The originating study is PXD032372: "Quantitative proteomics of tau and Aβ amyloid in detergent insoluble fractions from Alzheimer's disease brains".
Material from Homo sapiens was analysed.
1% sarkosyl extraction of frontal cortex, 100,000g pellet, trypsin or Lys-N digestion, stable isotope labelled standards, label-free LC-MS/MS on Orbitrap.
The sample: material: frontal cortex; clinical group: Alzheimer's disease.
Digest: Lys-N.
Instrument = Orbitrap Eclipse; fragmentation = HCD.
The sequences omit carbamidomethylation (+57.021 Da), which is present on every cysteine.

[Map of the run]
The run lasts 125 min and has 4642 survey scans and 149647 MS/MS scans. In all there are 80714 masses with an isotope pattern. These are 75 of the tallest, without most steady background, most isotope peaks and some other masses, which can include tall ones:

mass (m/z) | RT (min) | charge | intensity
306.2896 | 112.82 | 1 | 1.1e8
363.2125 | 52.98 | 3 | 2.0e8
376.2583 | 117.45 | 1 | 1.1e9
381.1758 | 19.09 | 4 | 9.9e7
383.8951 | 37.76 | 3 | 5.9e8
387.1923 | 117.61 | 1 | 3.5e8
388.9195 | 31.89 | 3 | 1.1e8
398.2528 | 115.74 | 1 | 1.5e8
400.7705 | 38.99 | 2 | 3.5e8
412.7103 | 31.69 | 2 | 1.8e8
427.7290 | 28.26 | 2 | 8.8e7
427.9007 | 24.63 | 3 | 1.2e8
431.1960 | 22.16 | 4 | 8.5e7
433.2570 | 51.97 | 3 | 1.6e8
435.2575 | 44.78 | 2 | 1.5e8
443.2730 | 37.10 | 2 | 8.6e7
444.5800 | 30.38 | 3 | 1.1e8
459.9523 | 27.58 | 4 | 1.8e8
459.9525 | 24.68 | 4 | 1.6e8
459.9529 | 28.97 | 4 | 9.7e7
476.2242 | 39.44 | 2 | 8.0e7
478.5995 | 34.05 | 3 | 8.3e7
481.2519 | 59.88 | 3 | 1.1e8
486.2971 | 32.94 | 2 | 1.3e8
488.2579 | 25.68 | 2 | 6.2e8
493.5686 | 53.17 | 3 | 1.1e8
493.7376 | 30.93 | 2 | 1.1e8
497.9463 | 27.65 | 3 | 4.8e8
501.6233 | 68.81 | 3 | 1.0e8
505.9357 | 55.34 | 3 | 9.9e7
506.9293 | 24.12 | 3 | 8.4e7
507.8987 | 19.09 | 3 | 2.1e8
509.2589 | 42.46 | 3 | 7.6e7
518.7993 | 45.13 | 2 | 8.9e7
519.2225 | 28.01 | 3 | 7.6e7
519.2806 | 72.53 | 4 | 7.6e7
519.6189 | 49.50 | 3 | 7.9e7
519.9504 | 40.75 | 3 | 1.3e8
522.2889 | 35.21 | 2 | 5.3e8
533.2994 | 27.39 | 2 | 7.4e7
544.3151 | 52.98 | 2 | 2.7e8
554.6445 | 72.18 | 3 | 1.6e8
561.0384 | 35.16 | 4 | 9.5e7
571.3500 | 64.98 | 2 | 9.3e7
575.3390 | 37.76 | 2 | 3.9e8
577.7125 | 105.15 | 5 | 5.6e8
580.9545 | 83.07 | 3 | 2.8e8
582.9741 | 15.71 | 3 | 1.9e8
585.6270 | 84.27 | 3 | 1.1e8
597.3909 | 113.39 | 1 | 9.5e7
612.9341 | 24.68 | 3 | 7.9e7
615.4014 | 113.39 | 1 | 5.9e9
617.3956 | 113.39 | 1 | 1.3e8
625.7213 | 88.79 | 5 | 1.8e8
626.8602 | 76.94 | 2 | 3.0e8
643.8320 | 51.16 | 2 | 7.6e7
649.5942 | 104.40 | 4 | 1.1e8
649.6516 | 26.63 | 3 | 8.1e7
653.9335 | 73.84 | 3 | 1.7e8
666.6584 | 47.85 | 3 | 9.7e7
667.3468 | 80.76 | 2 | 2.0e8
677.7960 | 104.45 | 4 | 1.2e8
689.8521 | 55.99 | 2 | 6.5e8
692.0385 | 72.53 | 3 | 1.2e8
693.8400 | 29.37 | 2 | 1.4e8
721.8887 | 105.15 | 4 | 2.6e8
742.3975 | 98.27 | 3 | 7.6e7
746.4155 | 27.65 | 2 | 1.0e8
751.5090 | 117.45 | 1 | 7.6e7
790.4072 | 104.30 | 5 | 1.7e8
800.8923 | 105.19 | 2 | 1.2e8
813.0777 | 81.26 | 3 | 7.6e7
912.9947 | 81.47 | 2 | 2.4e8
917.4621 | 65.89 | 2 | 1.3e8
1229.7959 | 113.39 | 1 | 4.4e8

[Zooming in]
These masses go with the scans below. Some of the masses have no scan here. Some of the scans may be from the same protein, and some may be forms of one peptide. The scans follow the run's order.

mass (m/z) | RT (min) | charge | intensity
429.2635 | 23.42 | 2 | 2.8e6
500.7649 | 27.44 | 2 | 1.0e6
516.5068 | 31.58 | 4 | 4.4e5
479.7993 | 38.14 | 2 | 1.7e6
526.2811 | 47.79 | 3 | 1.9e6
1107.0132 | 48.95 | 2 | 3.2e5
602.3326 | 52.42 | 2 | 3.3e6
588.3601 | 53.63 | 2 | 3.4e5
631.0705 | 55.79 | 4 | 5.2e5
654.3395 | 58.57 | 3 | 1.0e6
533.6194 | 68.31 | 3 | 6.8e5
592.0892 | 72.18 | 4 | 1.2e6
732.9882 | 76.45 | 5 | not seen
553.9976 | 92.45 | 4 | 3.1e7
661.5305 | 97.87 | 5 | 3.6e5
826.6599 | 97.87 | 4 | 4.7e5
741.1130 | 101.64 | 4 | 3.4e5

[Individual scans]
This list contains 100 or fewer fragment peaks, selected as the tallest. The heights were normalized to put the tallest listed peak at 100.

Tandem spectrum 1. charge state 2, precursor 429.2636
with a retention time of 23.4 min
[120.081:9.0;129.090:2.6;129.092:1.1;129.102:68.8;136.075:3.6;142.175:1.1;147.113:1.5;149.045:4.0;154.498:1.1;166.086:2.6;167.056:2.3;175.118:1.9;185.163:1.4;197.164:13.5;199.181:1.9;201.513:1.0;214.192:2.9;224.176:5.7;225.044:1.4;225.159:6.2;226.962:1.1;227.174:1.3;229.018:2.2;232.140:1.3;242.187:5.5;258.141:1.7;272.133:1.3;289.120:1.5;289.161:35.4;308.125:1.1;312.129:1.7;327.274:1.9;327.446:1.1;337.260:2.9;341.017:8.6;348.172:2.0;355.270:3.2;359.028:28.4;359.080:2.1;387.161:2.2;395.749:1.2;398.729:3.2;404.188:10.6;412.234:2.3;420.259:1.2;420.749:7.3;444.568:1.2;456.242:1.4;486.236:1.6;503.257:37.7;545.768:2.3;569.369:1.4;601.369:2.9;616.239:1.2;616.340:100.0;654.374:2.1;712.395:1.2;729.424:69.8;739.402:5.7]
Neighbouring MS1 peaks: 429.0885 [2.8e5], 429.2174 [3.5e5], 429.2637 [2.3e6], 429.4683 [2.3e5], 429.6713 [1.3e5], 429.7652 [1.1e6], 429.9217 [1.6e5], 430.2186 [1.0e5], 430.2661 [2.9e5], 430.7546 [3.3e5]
Interpreted peaks:
232.140 y2 +RG
289.161 y3 +G
404.188 y4 +D
503.257 y5 +V
616.340 y6 +I
729.424 y7 +L
242.187 b2 +KL
355.270 b3 +I
569.369 b5 +VD
272.133 y3-NH3
387.161 y4-NH3
712.395 y7-NH3
224.176 b2-H2O
225.159 b2-NH3
337.260 b3-H2O
214.192 a2
327.274 a3
420.259 prec-H2O^2+
420.749 prec-NH3^2+
199.181 int LI-CO
227.174 int LI
Rank 1: KLIVDGRG, probability 0.99
Source protein: T-complex protein 1 subunit eta (CCT7, Q99832)

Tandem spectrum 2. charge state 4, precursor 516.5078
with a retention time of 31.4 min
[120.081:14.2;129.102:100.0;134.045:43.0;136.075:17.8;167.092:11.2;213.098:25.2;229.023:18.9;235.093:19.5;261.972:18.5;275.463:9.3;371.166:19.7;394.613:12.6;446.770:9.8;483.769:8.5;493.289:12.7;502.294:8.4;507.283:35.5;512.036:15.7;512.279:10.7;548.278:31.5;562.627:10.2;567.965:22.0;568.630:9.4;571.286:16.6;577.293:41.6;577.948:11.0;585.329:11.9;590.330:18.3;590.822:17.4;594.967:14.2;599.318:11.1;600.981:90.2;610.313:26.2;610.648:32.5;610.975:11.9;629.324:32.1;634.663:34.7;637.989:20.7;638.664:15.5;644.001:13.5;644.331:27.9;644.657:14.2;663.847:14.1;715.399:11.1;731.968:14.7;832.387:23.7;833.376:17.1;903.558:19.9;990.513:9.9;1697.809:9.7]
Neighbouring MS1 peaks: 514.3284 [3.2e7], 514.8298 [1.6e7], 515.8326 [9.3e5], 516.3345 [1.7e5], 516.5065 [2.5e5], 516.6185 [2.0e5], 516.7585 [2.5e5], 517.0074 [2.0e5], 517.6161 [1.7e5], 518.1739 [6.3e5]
Interpreted peaks:
134.045 y1 +D
235.093 y2 +T
577.293 y5 +RSV
507.283 b8^2+
599.318 b10^2+ +PS
663.847 b11^2+ +E
548.278 b13^3+ +CR
610.313 b15^3+ +SV
644.001 b16^3+ +T
590.330 b10-H2O^2+
590.822 b10-NH3^2+
610.648 b15^3+ iso1
644.331 b16^3+ iso1
Rank 1: KWRRSEGLPSECRSVTD, probability 0.90
Source protein: Homeodomain-only protein (HOPX, Q9BPY8)

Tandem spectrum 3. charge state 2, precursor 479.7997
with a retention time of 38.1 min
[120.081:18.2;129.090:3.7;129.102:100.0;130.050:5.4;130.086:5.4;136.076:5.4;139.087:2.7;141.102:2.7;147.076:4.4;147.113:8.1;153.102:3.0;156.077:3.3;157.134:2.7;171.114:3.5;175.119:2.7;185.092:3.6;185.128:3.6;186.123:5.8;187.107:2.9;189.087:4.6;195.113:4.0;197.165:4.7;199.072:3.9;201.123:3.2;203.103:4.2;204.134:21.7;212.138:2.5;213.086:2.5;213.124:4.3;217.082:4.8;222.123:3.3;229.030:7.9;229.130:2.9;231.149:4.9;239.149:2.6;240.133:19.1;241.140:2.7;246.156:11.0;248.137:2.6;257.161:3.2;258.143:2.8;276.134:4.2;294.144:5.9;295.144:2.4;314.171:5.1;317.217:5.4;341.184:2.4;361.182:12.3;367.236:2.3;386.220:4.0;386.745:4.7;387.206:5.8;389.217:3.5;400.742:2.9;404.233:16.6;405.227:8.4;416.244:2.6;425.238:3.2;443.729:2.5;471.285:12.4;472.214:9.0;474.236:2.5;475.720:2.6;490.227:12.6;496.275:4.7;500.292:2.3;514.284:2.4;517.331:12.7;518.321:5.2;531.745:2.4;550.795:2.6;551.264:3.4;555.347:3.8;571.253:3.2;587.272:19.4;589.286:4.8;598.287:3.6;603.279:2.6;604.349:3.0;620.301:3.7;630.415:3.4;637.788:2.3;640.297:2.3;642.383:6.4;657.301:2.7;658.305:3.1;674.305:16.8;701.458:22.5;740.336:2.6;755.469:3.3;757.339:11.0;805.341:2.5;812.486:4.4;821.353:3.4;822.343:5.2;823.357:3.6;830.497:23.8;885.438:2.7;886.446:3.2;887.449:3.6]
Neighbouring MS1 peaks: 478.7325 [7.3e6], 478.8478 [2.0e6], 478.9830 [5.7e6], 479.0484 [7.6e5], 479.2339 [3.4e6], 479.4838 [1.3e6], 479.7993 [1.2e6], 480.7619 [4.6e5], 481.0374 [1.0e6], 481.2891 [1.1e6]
Interpreted peaks:
147.113 y1 +K
204.134 y2 +G
317.217 y3 +I
517.331 y5 +LS
630.415 y6 +L
701.458 y7 +A
830.497 y8 +E
258.143 b2 +KE
555.347 b5 +ALL
642.383 b6 +S
755.469 b7 +I
812.486 b8 +G
129.102 y1-H2O
130.086 y1-NH3
186.123 y2-H2O
187.107 y2-NH3
240.133 b2-H2O
425.238 b4-NH3
213.124 b4-NH3^2+
471.285 prec-NH3^2+
314.171 int EAL
Rank 1: KEALLSIGK, probability 0.99
Source protein: Protein FAM136A (FAM136A, Q96C01)
Probable second peptide in the scan: KQFLSETEKM(ox)SPEDRA, 4+, precursor 478.73. Ions: y2 246.156, b2 257.161, y3 361.182, y4 490.227, b5 604.349, y6 674.305

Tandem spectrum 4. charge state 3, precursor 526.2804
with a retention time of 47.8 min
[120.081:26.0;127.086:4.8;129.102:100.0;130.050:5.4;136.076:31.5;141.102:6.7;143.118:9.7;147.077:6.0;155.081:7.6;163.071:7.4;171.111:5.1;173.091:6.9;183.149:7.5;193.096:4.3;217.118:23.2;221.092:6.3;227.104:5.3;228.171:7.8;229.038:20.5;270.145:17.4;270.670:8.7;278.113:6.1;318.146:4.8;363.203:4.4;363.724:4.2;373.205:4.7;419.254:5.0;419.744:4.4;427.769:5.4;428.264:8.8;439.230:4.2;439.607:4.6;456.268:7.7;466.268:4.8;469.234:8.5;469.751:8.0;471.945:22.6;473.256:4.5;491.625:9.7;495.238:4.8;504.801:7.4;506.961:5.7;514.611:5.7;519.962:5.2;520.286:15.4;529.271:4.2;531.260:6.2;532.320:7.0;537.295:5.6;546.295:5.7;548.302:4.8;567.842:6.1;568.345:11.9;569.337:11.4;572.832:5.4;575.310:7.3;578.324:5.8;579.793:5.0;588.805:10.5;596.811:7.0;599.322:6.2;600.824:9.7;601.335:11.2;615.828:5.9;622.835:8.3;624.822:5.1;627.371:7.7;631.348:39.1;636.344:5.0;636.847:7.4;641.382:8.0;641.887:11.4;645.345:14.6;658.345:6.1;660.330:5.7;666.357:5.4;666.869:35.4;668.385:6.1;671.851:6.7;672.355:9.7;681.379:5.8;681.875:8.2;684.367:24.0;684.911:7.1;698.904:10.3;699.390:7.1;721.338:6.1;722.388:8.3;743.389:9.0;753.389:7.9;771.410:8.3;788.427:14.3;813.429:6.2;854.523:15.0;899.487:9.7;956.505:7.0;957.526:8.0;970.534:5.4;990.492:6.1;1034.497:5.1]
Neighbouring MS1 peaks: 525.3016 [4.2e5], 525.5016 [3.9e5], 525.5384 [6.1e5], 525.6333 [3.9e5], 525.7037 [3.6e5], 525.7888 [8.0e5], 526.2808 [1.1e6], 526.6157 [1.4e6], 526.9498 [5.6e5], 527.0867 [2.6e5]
Interpreted peaks:
217.118 y2 +TP
228.171 b2 +KV
569.337 b6
684.367 b7 +D
771.410 b8 +S
899.487 b9 +K
956.505 b10 +G
588.805 b12^2+ +YG
645.345 b13^2+ +I
270.145 y3-H2O
660.330 y7-H2O
788.427 y8-H2O
990.492 y10-H2O
439.230 b5-NH3
666.357 b7-H2O
753.389 b8-H2O
469.751 b10-H2O^2+
579.793 b12-H2O^2+
636.344 b13-H2O^2+
671.851 b14-H2O^2+
672.355 b14-NH3^2+
722.388 b15-H2O^2+
520.286 prec-H2O^3+
278.113 int GYG
136.076 imm Y
636.847 b13-H2O^2+ iso1
Rank 1: KVGGNLDSKGYGIATP, probability 0.99
Source protein: Glutamate receptor 2 (GRIA2, P42262) (or a close relative)

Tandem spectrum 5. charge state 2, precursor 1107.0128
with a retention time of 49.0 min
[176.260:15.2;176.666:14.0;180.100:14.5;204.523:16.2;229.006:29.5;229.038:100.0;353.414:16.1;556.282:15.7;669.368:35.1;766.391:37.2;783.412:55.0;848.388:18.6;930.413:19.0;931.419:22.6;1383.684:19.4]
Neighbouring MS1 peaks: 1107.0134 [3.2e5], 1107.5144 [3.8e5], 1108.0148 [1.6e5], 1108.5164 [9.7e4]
Interpreted peaks:
556.282 b5
669.368 b6 +I
783.412 b7 +N
1383.684 b13
766.391 b7-NH3
848.388 b16-NH3^2+
Rank 1: KNAQNINPSSSQNSQNFATY, probability 0.60; alternatively something else, probability 0.40
Source protein: Glutamate receptor 2 (GRIA2, P42262), if the peptide is right

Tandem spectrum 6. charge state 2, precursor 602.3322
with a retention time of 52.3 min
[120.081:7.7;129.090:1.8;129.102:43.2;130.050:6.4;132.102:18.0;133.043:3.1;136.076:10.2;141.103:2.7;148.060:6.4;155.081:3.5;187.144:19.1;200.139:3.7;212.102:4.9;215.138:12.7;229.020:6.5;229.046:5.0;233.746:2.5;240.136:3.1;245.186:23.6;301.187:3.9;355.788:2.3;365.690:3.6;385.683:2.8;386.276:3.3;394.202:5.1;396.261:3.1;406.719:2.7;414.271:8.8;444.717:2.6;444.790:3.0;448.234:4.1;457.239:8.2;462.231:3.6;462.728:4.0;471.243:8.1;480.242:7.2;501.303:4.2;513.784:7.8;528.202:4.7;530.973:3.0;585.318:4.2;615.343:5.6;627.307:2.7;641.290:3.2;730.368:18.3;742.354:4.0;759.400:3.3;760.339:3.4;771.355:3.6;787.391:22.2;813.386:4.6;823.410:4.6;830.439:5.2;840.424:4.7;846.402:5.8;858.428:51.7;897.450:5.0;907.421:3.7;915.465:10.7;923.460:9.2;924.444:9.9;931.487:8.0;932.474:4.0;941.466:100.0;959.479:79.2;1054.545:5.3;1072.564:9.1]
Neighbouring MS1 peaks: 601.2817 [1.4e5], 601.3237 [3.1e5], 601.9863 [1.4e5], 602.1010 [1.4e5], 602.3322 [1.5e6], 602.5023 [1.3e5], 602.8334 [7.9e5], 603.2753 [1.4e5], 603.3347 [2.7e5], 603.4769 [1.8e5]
Interpreted peaks:
132.102 y1 +L
245.186 y2 +I
200.139 b2 +KA
301.187 b3 +T
414.271 b4 +I
501.303 b5 +S
615.343 b6 +N
730.368 b7 +D
365.690 b7^2+
787.391 b8 +G
394.202 b8^2+
858.428 b9 +A
959.479 b10 +T
480.242 b10^2+
1072.564 b11 +I
396.261 b4-H2O
385.683 b8-NH3^2+
840.424 b9-H2O
941.466 b10-H2O
471.243 b10-H2O^2+
1054.545 b11-H2O
386.276 a4
759.400 a8
830.439 a9
931.487 a10
187.144 int TI-CO
215.138 int TI
Rank 1: KATISNDGATIL, probability 0.99
Source protein: T-complex protein 1 subunit eta (CCT7, Q99832)

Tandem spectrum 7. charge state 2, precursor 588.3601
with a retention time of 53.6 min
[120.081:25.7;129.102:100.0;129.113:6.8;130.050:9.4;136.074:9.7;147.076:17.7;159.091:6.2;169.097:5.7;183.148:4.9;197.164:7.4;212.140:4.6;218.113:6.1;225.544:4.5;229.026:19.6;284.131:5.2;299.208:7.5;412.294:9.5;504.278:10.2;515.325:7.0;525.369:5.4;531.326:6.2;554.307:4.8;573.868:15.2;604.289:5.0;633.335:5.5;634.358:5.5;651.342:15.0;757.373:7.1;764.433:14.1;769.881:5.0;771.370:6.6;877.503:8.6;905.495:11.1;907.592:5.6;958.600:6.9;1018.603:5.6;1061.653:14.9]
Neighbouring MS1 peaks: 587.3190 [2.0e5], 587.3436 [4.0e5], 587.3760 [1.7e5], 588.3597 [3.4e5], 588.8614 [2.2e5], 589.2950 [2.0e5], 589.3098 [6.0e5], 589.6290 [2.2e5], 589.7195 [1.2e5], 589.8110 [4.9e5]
Interpreted peaks:
147.076 y1 +Q
218.113 y2 +A
504.278 y5 +GTK
651.342 y6 +F
764.433 y7 +L
877.503 y8 +L
299.208 b3 +KGI
412.294 b4 +L
525.369 b5 +L
958.600 b9
515.325 b10^2+ +A
130.050 y1-NH3
633.335 y6-H2O
169.097 b2-NH3
120.081 imm F
Rank 1: KGILLFGTKAQ, probability 0.99
Source protein: Very long-chain specific acyl-CoA dehydrogenase, mitochondrial (ACADVL, P49748)

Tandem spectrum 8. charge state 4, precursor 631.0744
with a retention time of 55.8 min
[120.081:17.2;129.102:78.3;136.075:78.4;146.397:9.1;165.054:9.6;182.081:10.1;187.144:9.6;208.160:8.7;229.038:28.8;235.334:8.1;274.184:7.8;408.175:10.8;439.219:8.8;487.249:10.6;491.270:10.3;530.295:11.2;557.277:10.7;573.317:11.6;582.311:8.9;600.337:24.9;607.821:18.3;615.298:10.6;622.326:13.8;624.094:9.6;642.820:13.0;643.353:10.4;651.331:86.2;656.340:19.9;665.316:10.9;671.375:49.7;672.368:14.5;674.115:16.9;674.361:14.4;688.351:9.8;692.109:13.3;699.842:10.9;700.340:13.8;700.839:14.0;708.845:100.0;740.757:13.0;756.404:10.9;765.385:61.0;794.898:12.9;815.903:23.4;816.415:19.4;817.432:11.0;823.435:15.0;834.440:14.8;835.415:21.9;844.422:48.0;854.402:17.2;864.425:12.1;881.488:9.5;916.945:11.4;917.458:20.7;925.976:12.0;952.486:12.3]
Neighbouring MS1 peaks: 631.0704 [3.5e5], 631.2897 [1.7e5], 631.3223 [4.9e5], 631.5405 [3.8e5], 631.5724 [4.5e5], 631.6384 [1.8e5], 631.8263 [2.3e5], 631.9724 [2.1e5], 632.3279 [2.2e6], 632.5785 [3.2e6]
Interpreted peaks:
607.821 y10^2+
651.331 y11^2+ +S
708.845 y12^2+ +D
765.385 y13^2+ +L
815.903 y14^2+ +T
844.422 y15^2+ +G
487.249 b4
600.337 b5 +I
671.375 b6 +A
834.440 b7 +Y
823.435 y6-H2O
952.486 y7-NH3
642.820 y11-NH3^2+
699.842 y12-H2O^2+
700.340 y12-NH3^2+
835.415 y15-H2O^2+
916.945 y16-H2O^2+
917.458 y16-NH3^2+
120.081 b2-H2O^2+
816.415 b7-H2O
136.075 imm Y
700.839 y12-NH3^2+ iso1
Rank 1: KQTEIAYGTLDSGSTKEFFRRS, probability 0.90
Source protein: Glutamate receptor 2 (GRIA2, P42262) (or a close relative)

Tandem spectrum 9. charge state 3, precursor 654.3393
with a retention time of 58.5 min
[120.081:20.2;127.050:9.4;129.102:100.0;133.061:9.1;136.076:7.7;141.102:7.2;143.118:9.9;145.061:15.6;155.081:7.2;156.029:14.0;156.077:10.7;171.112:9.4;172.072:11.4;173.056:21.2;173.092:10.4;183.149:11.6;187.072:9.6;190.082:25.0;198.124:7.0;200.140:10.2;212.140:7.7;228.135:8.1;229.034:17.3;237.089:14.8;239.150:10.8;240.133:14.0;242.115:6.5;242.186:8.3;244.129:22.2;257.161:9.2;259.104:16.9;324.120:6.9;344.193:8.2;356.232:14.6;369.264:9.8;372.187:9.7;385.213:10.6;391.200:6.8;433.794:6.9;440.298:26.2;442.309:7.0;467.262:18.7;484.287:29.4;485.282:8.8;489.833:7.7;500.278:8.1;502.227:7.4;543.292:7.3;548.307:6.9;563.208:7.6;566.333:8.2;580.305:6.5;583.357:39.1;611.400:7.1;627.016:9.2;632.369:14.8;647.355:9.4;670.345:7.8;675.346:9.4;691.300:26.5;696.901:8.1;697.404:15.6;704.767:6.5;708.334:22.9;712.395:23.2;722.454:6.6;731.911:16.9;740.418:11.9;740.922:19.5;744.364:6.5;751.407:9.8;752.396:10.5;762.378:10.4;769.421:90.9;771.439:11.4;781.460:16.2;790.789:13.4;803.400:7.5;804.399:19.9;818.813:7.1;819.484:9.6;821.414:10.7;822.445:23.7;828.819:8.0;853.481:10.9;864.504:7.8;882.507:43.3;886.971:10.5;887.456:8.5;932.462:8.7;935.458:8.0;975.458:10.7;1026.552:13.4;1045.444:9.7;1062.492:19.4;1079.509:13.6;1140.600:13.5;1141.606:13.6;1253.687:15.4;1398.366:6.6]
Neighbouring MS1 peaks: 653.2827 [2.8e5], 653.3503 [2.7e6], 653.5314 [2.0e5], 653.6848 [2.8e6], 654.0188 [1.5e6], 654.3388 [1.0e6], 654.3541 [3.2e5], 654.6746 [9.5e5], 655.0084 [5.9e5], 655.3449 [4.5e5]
Interpreted peaks:
190.082 y2 +NG
708.334 y6
821.414 y7 +I
935.458 y8 +N
1079.509 y10 +SG
803.400 y15^2+
257.161 b2 +KQ
356.232 b3 +V
484.287 b4 +Q
583.357 b5 +V
712.395 b6 +E
769.421 b7 +G
385.213 b7^2+
882.507 b8 +L
1026.552 b10 +SG
1140.600 b11 +N
1253.687 b12 +I
822.445 b15^2+ +KFD
172.072 y2-H2O
173.056 y2-NH3
563.208 y5-NH3
691.300 y6-NH3
804.399 y7-NH3
975.458 y9-NH3
1062.492 y10-NH3
239.150 b2-H2O
240.133 b2-NH3
120.081 b2-H2O^2+
467.262 b4-NH3
566.333 b5-NH3
751.407 b7-H2O
752.396 b7-NH3
864.504 b8-H2O
127.050 int SG-H2O
143.118 int GL-CO
145.061 int SG
171.112 int GL
187.072 int EG
200.140 int QV-CO
228.135 int QV
242.186 int IK
259.104 int SGN
372.187 int LSGN
391.200 int KFD
1141.606 b11 iso1
Rank 1: KQVQVEGLSGNIKFDQNG, probability 0.99
Source protein: Glutamate receptor 2 (GRIA2, P42262)

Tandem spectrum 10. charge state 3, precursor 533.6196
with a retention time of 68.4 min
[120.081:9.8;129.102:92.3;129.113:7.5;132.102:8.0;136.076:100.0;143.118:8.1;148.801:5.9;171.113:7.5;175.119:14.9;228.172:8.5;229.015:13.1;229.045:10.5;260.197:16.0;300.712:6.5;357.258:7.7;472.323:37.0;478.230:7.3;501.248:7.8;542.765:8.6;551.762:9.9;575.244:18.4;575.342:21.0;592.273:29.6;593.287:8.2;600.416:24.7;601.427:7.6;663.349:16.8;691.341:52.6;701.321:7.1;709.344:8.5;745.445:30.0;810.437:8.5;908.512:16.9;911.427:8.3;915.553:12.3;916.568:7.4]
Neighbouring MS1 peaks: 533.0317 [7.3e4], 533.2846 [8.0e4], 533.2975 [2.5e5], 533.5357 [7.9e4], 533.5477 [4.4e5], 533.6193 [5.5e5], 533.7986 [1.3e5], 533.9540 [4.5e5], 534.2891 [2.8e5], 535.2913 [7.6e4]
Interpreted peaks:
132.102 y1 +I
260.197 y2 +K
575.342 y5 +ESV
745.445 y7 +GI
908.512 y8 +Y
478.230 b4
592.273 b5 +N
691.341 b6 +V
911.427 b8 +YG
575.244 b5-NH3
663.349 a6
143.118 int GI-CO
171.113 int GI
228.172 int VK
136.076 imm Y
Rank 1: KEGYNVYGIESVKI, probability 0.99
Source protein: Glutamate receptor 2 (GRIA2, P42262)

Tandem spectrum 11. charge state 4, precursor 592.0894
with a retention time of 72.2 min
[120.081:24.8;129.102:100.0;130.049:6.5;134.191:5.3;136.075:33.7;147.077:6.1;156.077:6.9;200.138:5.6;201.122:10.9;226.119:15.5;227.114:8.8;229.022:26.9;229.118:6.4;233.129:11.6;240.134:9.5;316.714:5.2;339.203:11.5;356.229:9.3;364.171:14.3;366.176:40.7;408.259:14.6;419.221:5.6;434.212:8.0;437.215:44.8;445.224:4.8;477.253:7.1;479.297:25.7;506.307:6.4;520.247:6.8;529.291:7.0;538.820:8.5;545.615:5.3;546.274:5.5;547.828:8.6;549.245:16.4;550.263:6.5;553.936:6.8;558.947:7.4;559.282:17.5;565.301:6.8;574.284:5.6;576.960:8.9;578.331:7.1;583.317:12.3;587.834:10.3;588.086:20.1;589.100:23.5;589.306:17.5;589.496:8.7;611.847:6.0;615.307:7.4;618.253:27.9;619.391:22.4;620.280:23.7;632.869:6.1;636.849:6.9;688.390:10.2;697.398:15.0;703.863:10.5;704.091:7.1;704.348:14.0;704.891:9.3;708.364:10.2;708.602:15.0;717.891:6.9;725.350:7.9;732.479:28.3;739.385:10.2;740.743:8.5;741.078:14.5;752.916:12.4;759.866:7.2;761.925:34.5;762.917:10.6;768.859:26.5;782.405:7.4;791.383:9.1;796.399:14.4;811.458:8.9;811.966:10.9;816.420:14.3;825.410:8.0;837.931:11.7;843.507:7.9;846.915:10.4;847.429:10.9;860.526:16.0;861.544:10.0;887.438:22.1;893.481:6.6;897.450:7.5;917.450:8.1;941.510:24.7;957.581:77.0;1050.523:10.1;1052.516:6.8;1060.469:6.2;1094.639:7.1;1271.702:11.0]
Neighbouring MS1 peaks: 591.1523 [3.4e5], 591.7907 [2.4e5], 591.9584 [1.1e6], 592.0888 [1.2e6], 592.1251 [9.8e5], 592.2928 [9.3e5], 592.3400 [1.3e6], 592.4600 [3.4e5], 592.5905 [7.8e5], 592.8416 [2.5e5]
Interpreted peaks:
506.307 y4
619.391 y5 +I
732.479 y6 +I
860.526 y7 +Q
957.581 y8 +P
479.297 y8^2+
1094.639 y9 +H
547.828 y9^2+
632.869 y11^2+ +GL
697.398 y12^2+ +E
761.925 y13^2+ +E
811.458 y14^2+ +V
941.510 y16^2+ +PY
356.229 b3 +KQV
843.507 b7
1271.702 b11
704.891 b12^2+ +H
688.390 y12-H2O^2+
752.916 y13-H2O^2+
240.134 b2-NH3
120.081 b2-H2O^2+
339.203 b3-NH3
587.834 prec-NH3^4+
437.215 int EGLH
136.075 imm Y
588.086 prec-NH3^4+ iso1
811.966 y14^2+ iso1
Rank 1: KQVKPYVEEGLHPQIIIRAF, probability 0.99
Source protein: T-complex protein 1 subunit eta (CCT7, Q99832)

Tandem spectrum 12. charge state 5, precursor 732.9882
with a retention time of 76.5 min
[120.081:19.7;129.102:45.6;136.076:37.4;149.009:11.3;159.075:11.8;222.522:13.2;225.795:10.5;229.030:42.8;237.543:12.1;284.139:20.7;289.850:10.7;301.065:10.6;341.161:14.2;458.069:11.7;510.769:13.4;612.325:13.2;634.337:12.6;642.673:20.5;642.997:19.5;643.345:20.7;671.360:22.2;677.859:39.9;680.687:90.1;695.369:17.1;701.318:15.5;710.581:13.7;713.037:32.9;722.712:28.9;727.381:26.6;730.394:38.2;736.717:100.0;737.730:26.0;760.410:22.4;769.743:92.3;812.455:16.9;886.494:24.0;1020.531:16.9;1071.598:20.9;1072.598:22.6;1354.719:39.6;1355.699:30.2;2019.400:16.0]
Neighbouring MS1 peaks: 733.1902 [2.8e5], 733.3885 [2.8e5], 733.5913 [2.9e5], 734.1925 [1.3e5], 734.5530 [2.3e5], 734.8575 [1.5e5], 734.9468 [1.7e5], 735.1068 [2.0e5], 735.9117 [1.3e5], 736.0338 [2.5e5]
Interpreted peaks:
886.494 y8
1071.598 y10 +GQ
1354.719 y12 +PW
677.859 y12^2+
727.381 y13^2+ +V
642.673 b17^3+
1020.531 b18^2+ +N
680.687 b18^3+
713.037 b19^3+ +P
736.717 b20^3+ +A
769.743 b21^3+ +V
812.455 y7-NH3
120.081 b2-H2O^2+
284.139 int PW
341.161 int PWG
1072.598 y10 iso1
Rank 1: KQRIEISRRGNAGDCLANPAVPWGQGVEIERAL, probability 0.60; alternatively something else, probability 0.40
Source protein: Glutamate receptor 2 (GRIA2, P42262), if the peptide is right

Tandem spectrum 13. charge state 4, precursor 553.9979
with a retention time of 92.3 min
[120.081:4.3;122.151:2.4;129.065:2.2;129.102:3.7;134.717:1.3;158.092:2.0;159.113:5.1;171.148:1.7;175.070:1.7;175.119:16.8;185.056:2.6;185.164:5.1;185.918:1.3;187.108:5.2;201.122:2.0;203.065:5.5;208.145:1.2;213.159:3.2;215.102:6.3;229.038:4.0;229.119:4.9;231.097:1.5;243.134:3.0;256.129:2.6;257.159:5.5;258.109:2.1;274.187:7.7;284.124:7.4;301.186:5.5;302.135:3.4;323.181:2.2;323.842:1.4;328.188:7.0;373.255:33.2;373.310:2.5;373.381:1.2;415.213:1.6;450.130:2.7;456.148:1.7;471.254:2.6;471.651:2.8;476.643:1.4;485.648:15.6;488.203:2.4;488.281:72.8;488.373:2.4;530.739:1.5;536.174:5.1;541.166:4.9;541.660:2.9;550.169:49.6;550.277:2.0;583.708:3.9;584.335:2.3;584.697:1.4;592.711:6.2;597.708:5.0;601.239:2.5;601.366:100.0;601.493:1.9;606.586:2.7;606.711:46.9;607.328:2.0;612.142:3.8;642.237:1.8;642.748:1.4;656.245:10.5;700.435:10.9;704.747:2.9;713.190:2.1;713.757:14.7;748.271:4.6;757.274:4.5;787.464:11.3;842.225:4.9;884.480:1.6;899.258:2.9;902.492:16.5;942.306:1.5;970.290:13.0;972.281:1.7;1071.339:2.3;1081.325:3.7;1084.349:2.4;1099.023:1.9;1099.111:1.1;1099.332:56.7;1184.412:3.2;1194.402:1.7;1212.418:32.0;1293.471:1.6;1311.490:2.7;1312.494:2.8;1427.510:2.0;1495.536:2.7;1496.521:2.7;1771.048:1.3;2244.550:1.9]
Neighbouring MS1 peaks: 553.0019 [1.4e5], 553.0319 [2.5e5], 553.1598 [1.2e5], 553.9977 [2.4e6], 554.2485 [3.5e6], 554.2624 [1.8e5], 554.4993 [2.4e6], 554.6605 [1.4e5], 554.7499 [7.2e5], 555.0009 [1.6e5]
Interpreted peaks: nothing assigned
Rank 1: no reliable match

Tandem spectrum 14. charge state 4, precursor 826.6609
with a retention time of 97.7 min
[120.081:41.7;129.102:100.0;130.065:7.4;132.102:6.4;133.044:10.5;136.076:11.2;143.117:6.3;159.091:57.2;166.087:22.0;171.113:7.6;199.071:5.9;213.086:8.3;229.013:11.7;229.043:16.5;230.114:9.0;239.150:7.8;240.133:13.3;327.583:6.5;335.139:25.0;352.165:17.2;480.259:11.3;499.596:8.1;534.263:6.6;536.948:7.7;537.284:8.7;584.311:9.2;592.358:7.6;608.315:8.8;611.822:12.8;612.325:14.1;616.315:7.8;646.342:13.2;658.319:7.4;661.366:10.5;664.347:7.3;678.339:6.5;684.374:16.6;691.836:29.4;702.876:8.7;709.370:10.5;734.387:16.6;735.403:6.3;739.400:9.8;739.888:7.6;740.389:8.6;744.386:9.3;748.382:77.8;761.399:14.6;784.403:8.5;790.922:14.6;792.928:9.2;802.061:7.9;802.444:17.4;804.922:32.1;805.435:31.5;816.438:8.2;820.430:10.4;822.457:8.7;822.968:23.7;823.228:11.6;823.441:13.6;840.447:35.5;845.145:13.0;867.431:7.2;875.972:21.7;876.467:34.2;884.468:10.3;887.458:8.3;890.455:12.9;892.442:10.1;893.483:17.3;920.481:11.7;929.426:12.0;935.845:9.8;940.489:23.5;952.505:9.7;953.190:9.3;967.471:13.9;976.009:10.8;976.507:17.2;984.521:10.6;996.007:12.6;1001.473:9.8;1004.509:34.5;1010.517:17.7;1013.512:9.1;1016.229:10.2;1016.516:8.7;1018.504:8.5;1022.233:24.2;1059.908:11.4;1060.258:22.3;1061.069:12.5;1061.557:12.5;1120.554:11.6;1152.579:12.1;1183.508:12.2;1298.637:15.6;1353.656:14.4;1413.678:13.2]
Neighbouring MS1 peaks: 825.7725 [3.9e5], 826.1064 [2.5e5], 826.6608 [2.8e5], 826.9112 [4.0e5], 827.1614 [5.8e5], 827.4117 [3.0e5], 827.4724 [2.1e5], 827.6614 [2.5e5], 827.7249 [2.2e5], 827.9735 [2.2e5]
Interpreted peaks:
166.087 y1 +F
352.165 y2 +W
480.259 y3 +K
608.315 y4 +Q
709.370 y5 +T
967.471 y7 +EE
1183.508 y9 +SE
1353.656 y11 +GL
820.430 b7
611.822 b11^2+
691.836 b12^2+ +C
748.382 b13^2+ +L
804.922 b14^2+ +I
536.948 b14^3+
840.447 b15^2+ +A
875.972 b16^2+ +A
584.311 b16^3+
940.489 b17^2+ +E
976.009 b18^2+ +A
1004.509 b19^2+ +G
1061.069 b20^2+ +L
867.431 b16-NH3^2+
996.007 b19-NH3^2+
120.081 imm F
133.044 imm C(cam)
159.091 imm W
537.284 b14^3+ iso1
612.325 b11^2+ iso1
876.467 b16^2+ iso1
976.507 b18^2+ iso1
Rank 1: KVDKHPDSTTLCLIAAEAGLSEEETQKWF, probability 0.99
Source protein: Homeodomain-only protein (HOPX, Q9BPY8)

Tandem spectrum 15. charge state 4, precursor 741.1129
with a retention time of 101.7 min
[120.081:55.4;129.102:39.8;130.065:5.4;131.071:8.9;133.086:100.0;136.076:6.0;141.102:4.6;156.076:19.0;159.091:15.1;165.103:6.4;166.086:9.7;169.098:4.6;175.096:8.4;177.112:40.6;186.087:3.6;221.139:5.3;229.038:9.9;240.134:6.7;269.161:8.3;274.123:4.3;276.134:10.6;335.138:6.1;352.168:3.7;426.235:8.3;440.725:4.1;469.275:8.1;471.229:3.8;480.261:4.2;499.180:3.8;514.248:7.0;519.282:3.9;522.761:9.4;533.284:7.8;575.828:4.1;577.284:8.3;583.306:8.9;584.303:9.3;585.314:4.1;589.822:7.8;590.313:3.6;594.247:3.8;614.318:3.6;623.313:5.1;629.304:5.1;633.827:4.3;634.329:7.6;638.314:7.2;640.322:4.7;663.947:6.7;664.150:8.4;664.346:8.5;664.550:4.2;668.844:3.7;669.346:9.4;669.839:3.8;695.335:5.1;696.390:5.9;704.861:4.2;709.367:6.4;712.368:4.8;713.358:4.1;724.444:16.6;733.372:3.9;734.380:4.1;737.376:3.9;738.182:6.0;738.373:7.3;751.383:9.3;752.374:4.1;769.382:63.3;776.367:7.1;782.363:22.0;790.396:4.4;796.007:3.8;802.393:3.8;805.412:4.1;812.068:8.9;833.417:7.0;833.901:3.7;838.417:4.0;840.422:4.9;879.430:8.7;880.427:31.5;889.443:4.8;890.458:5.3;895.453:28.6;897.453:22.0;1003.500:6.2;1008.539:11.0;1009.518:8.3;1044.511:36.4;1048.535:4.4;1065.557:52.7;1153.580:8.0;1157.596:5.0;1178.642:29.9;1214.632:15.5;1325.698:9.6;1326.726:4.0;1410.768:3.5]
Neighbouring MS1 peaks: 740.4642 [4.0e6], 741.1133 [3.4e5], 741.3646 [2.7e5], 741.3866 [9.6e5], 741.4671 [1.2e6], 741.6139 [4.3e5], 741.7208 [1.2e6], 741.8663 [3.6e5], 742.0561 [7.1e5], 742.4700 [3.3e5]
Compared with scan 14, this peptide measures about 342.19 Da lighter. Shared peaks include scan 14's y1, y2, y3 and y5. Shifted by that mass, divided by the ion's charge: that scan's b11^2+ to 440.725 (b8^2+ here), b13^2+ to 577.284 (b10^2+ here), b14^2+ to 633.827 (b11^2+ here), b15^2+ to 669.346 (b12^2+ here), b16^2+ to 704.861 (b13^2+ here).
Interpreted peaks:
166.086 y1 +F
352.168 y2 +W
480.261 y3 +K
709.367 y5 +TQ
838.417 y6 +E
440.725 b8^2+
1153.580 b10 +CL
577.284 b10^2+
633.827 b11^2+ +I
669.346 b12^2+ +A
704.861 b13^2+ +A
769.382 b14^2+ +E
833.417 b16^2+ +AG
120.081 imm F
159.091 imm W
Rank 1: KHPDSTTLCLIAAEAGLSEEETQKWF, probability 0.90
Source protein: Homeodomain-only protein (HOPX, Q9BPY8)

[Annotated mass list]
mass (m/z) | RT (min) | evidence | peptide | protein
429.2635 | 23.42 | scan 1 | KLIVDGRG | CCT7
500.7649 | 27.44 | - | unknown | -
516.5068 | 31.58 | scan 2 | KWRRSEGLPSECRSVTD | HOPX
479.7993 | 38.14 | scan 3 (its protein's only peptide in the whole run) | KEALLSIGK | FAM136A (rests on one peptide)
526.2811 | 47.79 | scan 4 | KVGGNLDSKGYGIATP | GRIA2 (or a close relative)
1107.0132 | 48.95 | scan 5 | KNAQNINPSSSQNSQNFATY (uncertain) | GRIA2, if the peptide is right
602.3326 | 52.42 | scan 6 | KATISNDGATIL | CCT7
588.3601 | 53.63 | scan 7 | KGILLFGTKAQ | ACADVL
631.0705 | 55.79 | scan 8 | KQTEIAYGTLDSGSTKEFFRRS | GRIA2 (or a close relative)
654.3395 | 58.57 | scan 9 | KQVQVEGLSGNIKFDQNG | GRIA2
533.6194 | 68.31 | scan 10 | KEGYNVYGIESVKI | GRIA2
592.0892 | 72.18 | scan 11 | KQVKPYVEEGLHPQIIIRAF | CCT7
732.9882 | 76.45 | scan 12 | KQRIEISRRGNAGDCLANPAVPWGQGVEIERAL (uncertain) | GRIA2, if the peptide is right
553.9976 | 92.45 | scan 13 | unknown | -
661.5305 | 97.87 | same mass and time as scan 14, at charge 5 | KVDKHPDSTTLCLIAAEAGLSEEETQKWF | HOPX
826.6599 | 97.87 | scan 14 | KVDKHPDSTTLCLIAAEAGLSEEETQKWF | HOPX
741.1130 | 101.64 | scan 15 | KHPDSTTLCLIAAEAGLSEEETQKWF | HOPX

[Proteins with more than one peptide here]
- Scans 1, 6 and 11: 3 peptides of T-complex protein 1 subunit eta (CCT7, Q99832). These scans cover residues 47-66 and 106-125 of its 543 residues.
- Scans 2, 14 and 15: 3 peptides of Homeodomain-only protein (HOPX, Q9BPY8). These scans cover residues 23-51 and 57-73 of its 73 residues.
- Scans 4, 8, 9 and 10: 4 peptides of Glutamate receptor 2 (GRIA2, P42262). These scans cover residues 349-366, 662-683, 743-758 and 870-883 of its 883 residues. 2 of the peptides could also come from a close relative. Scans 5 and 12 may belong here too.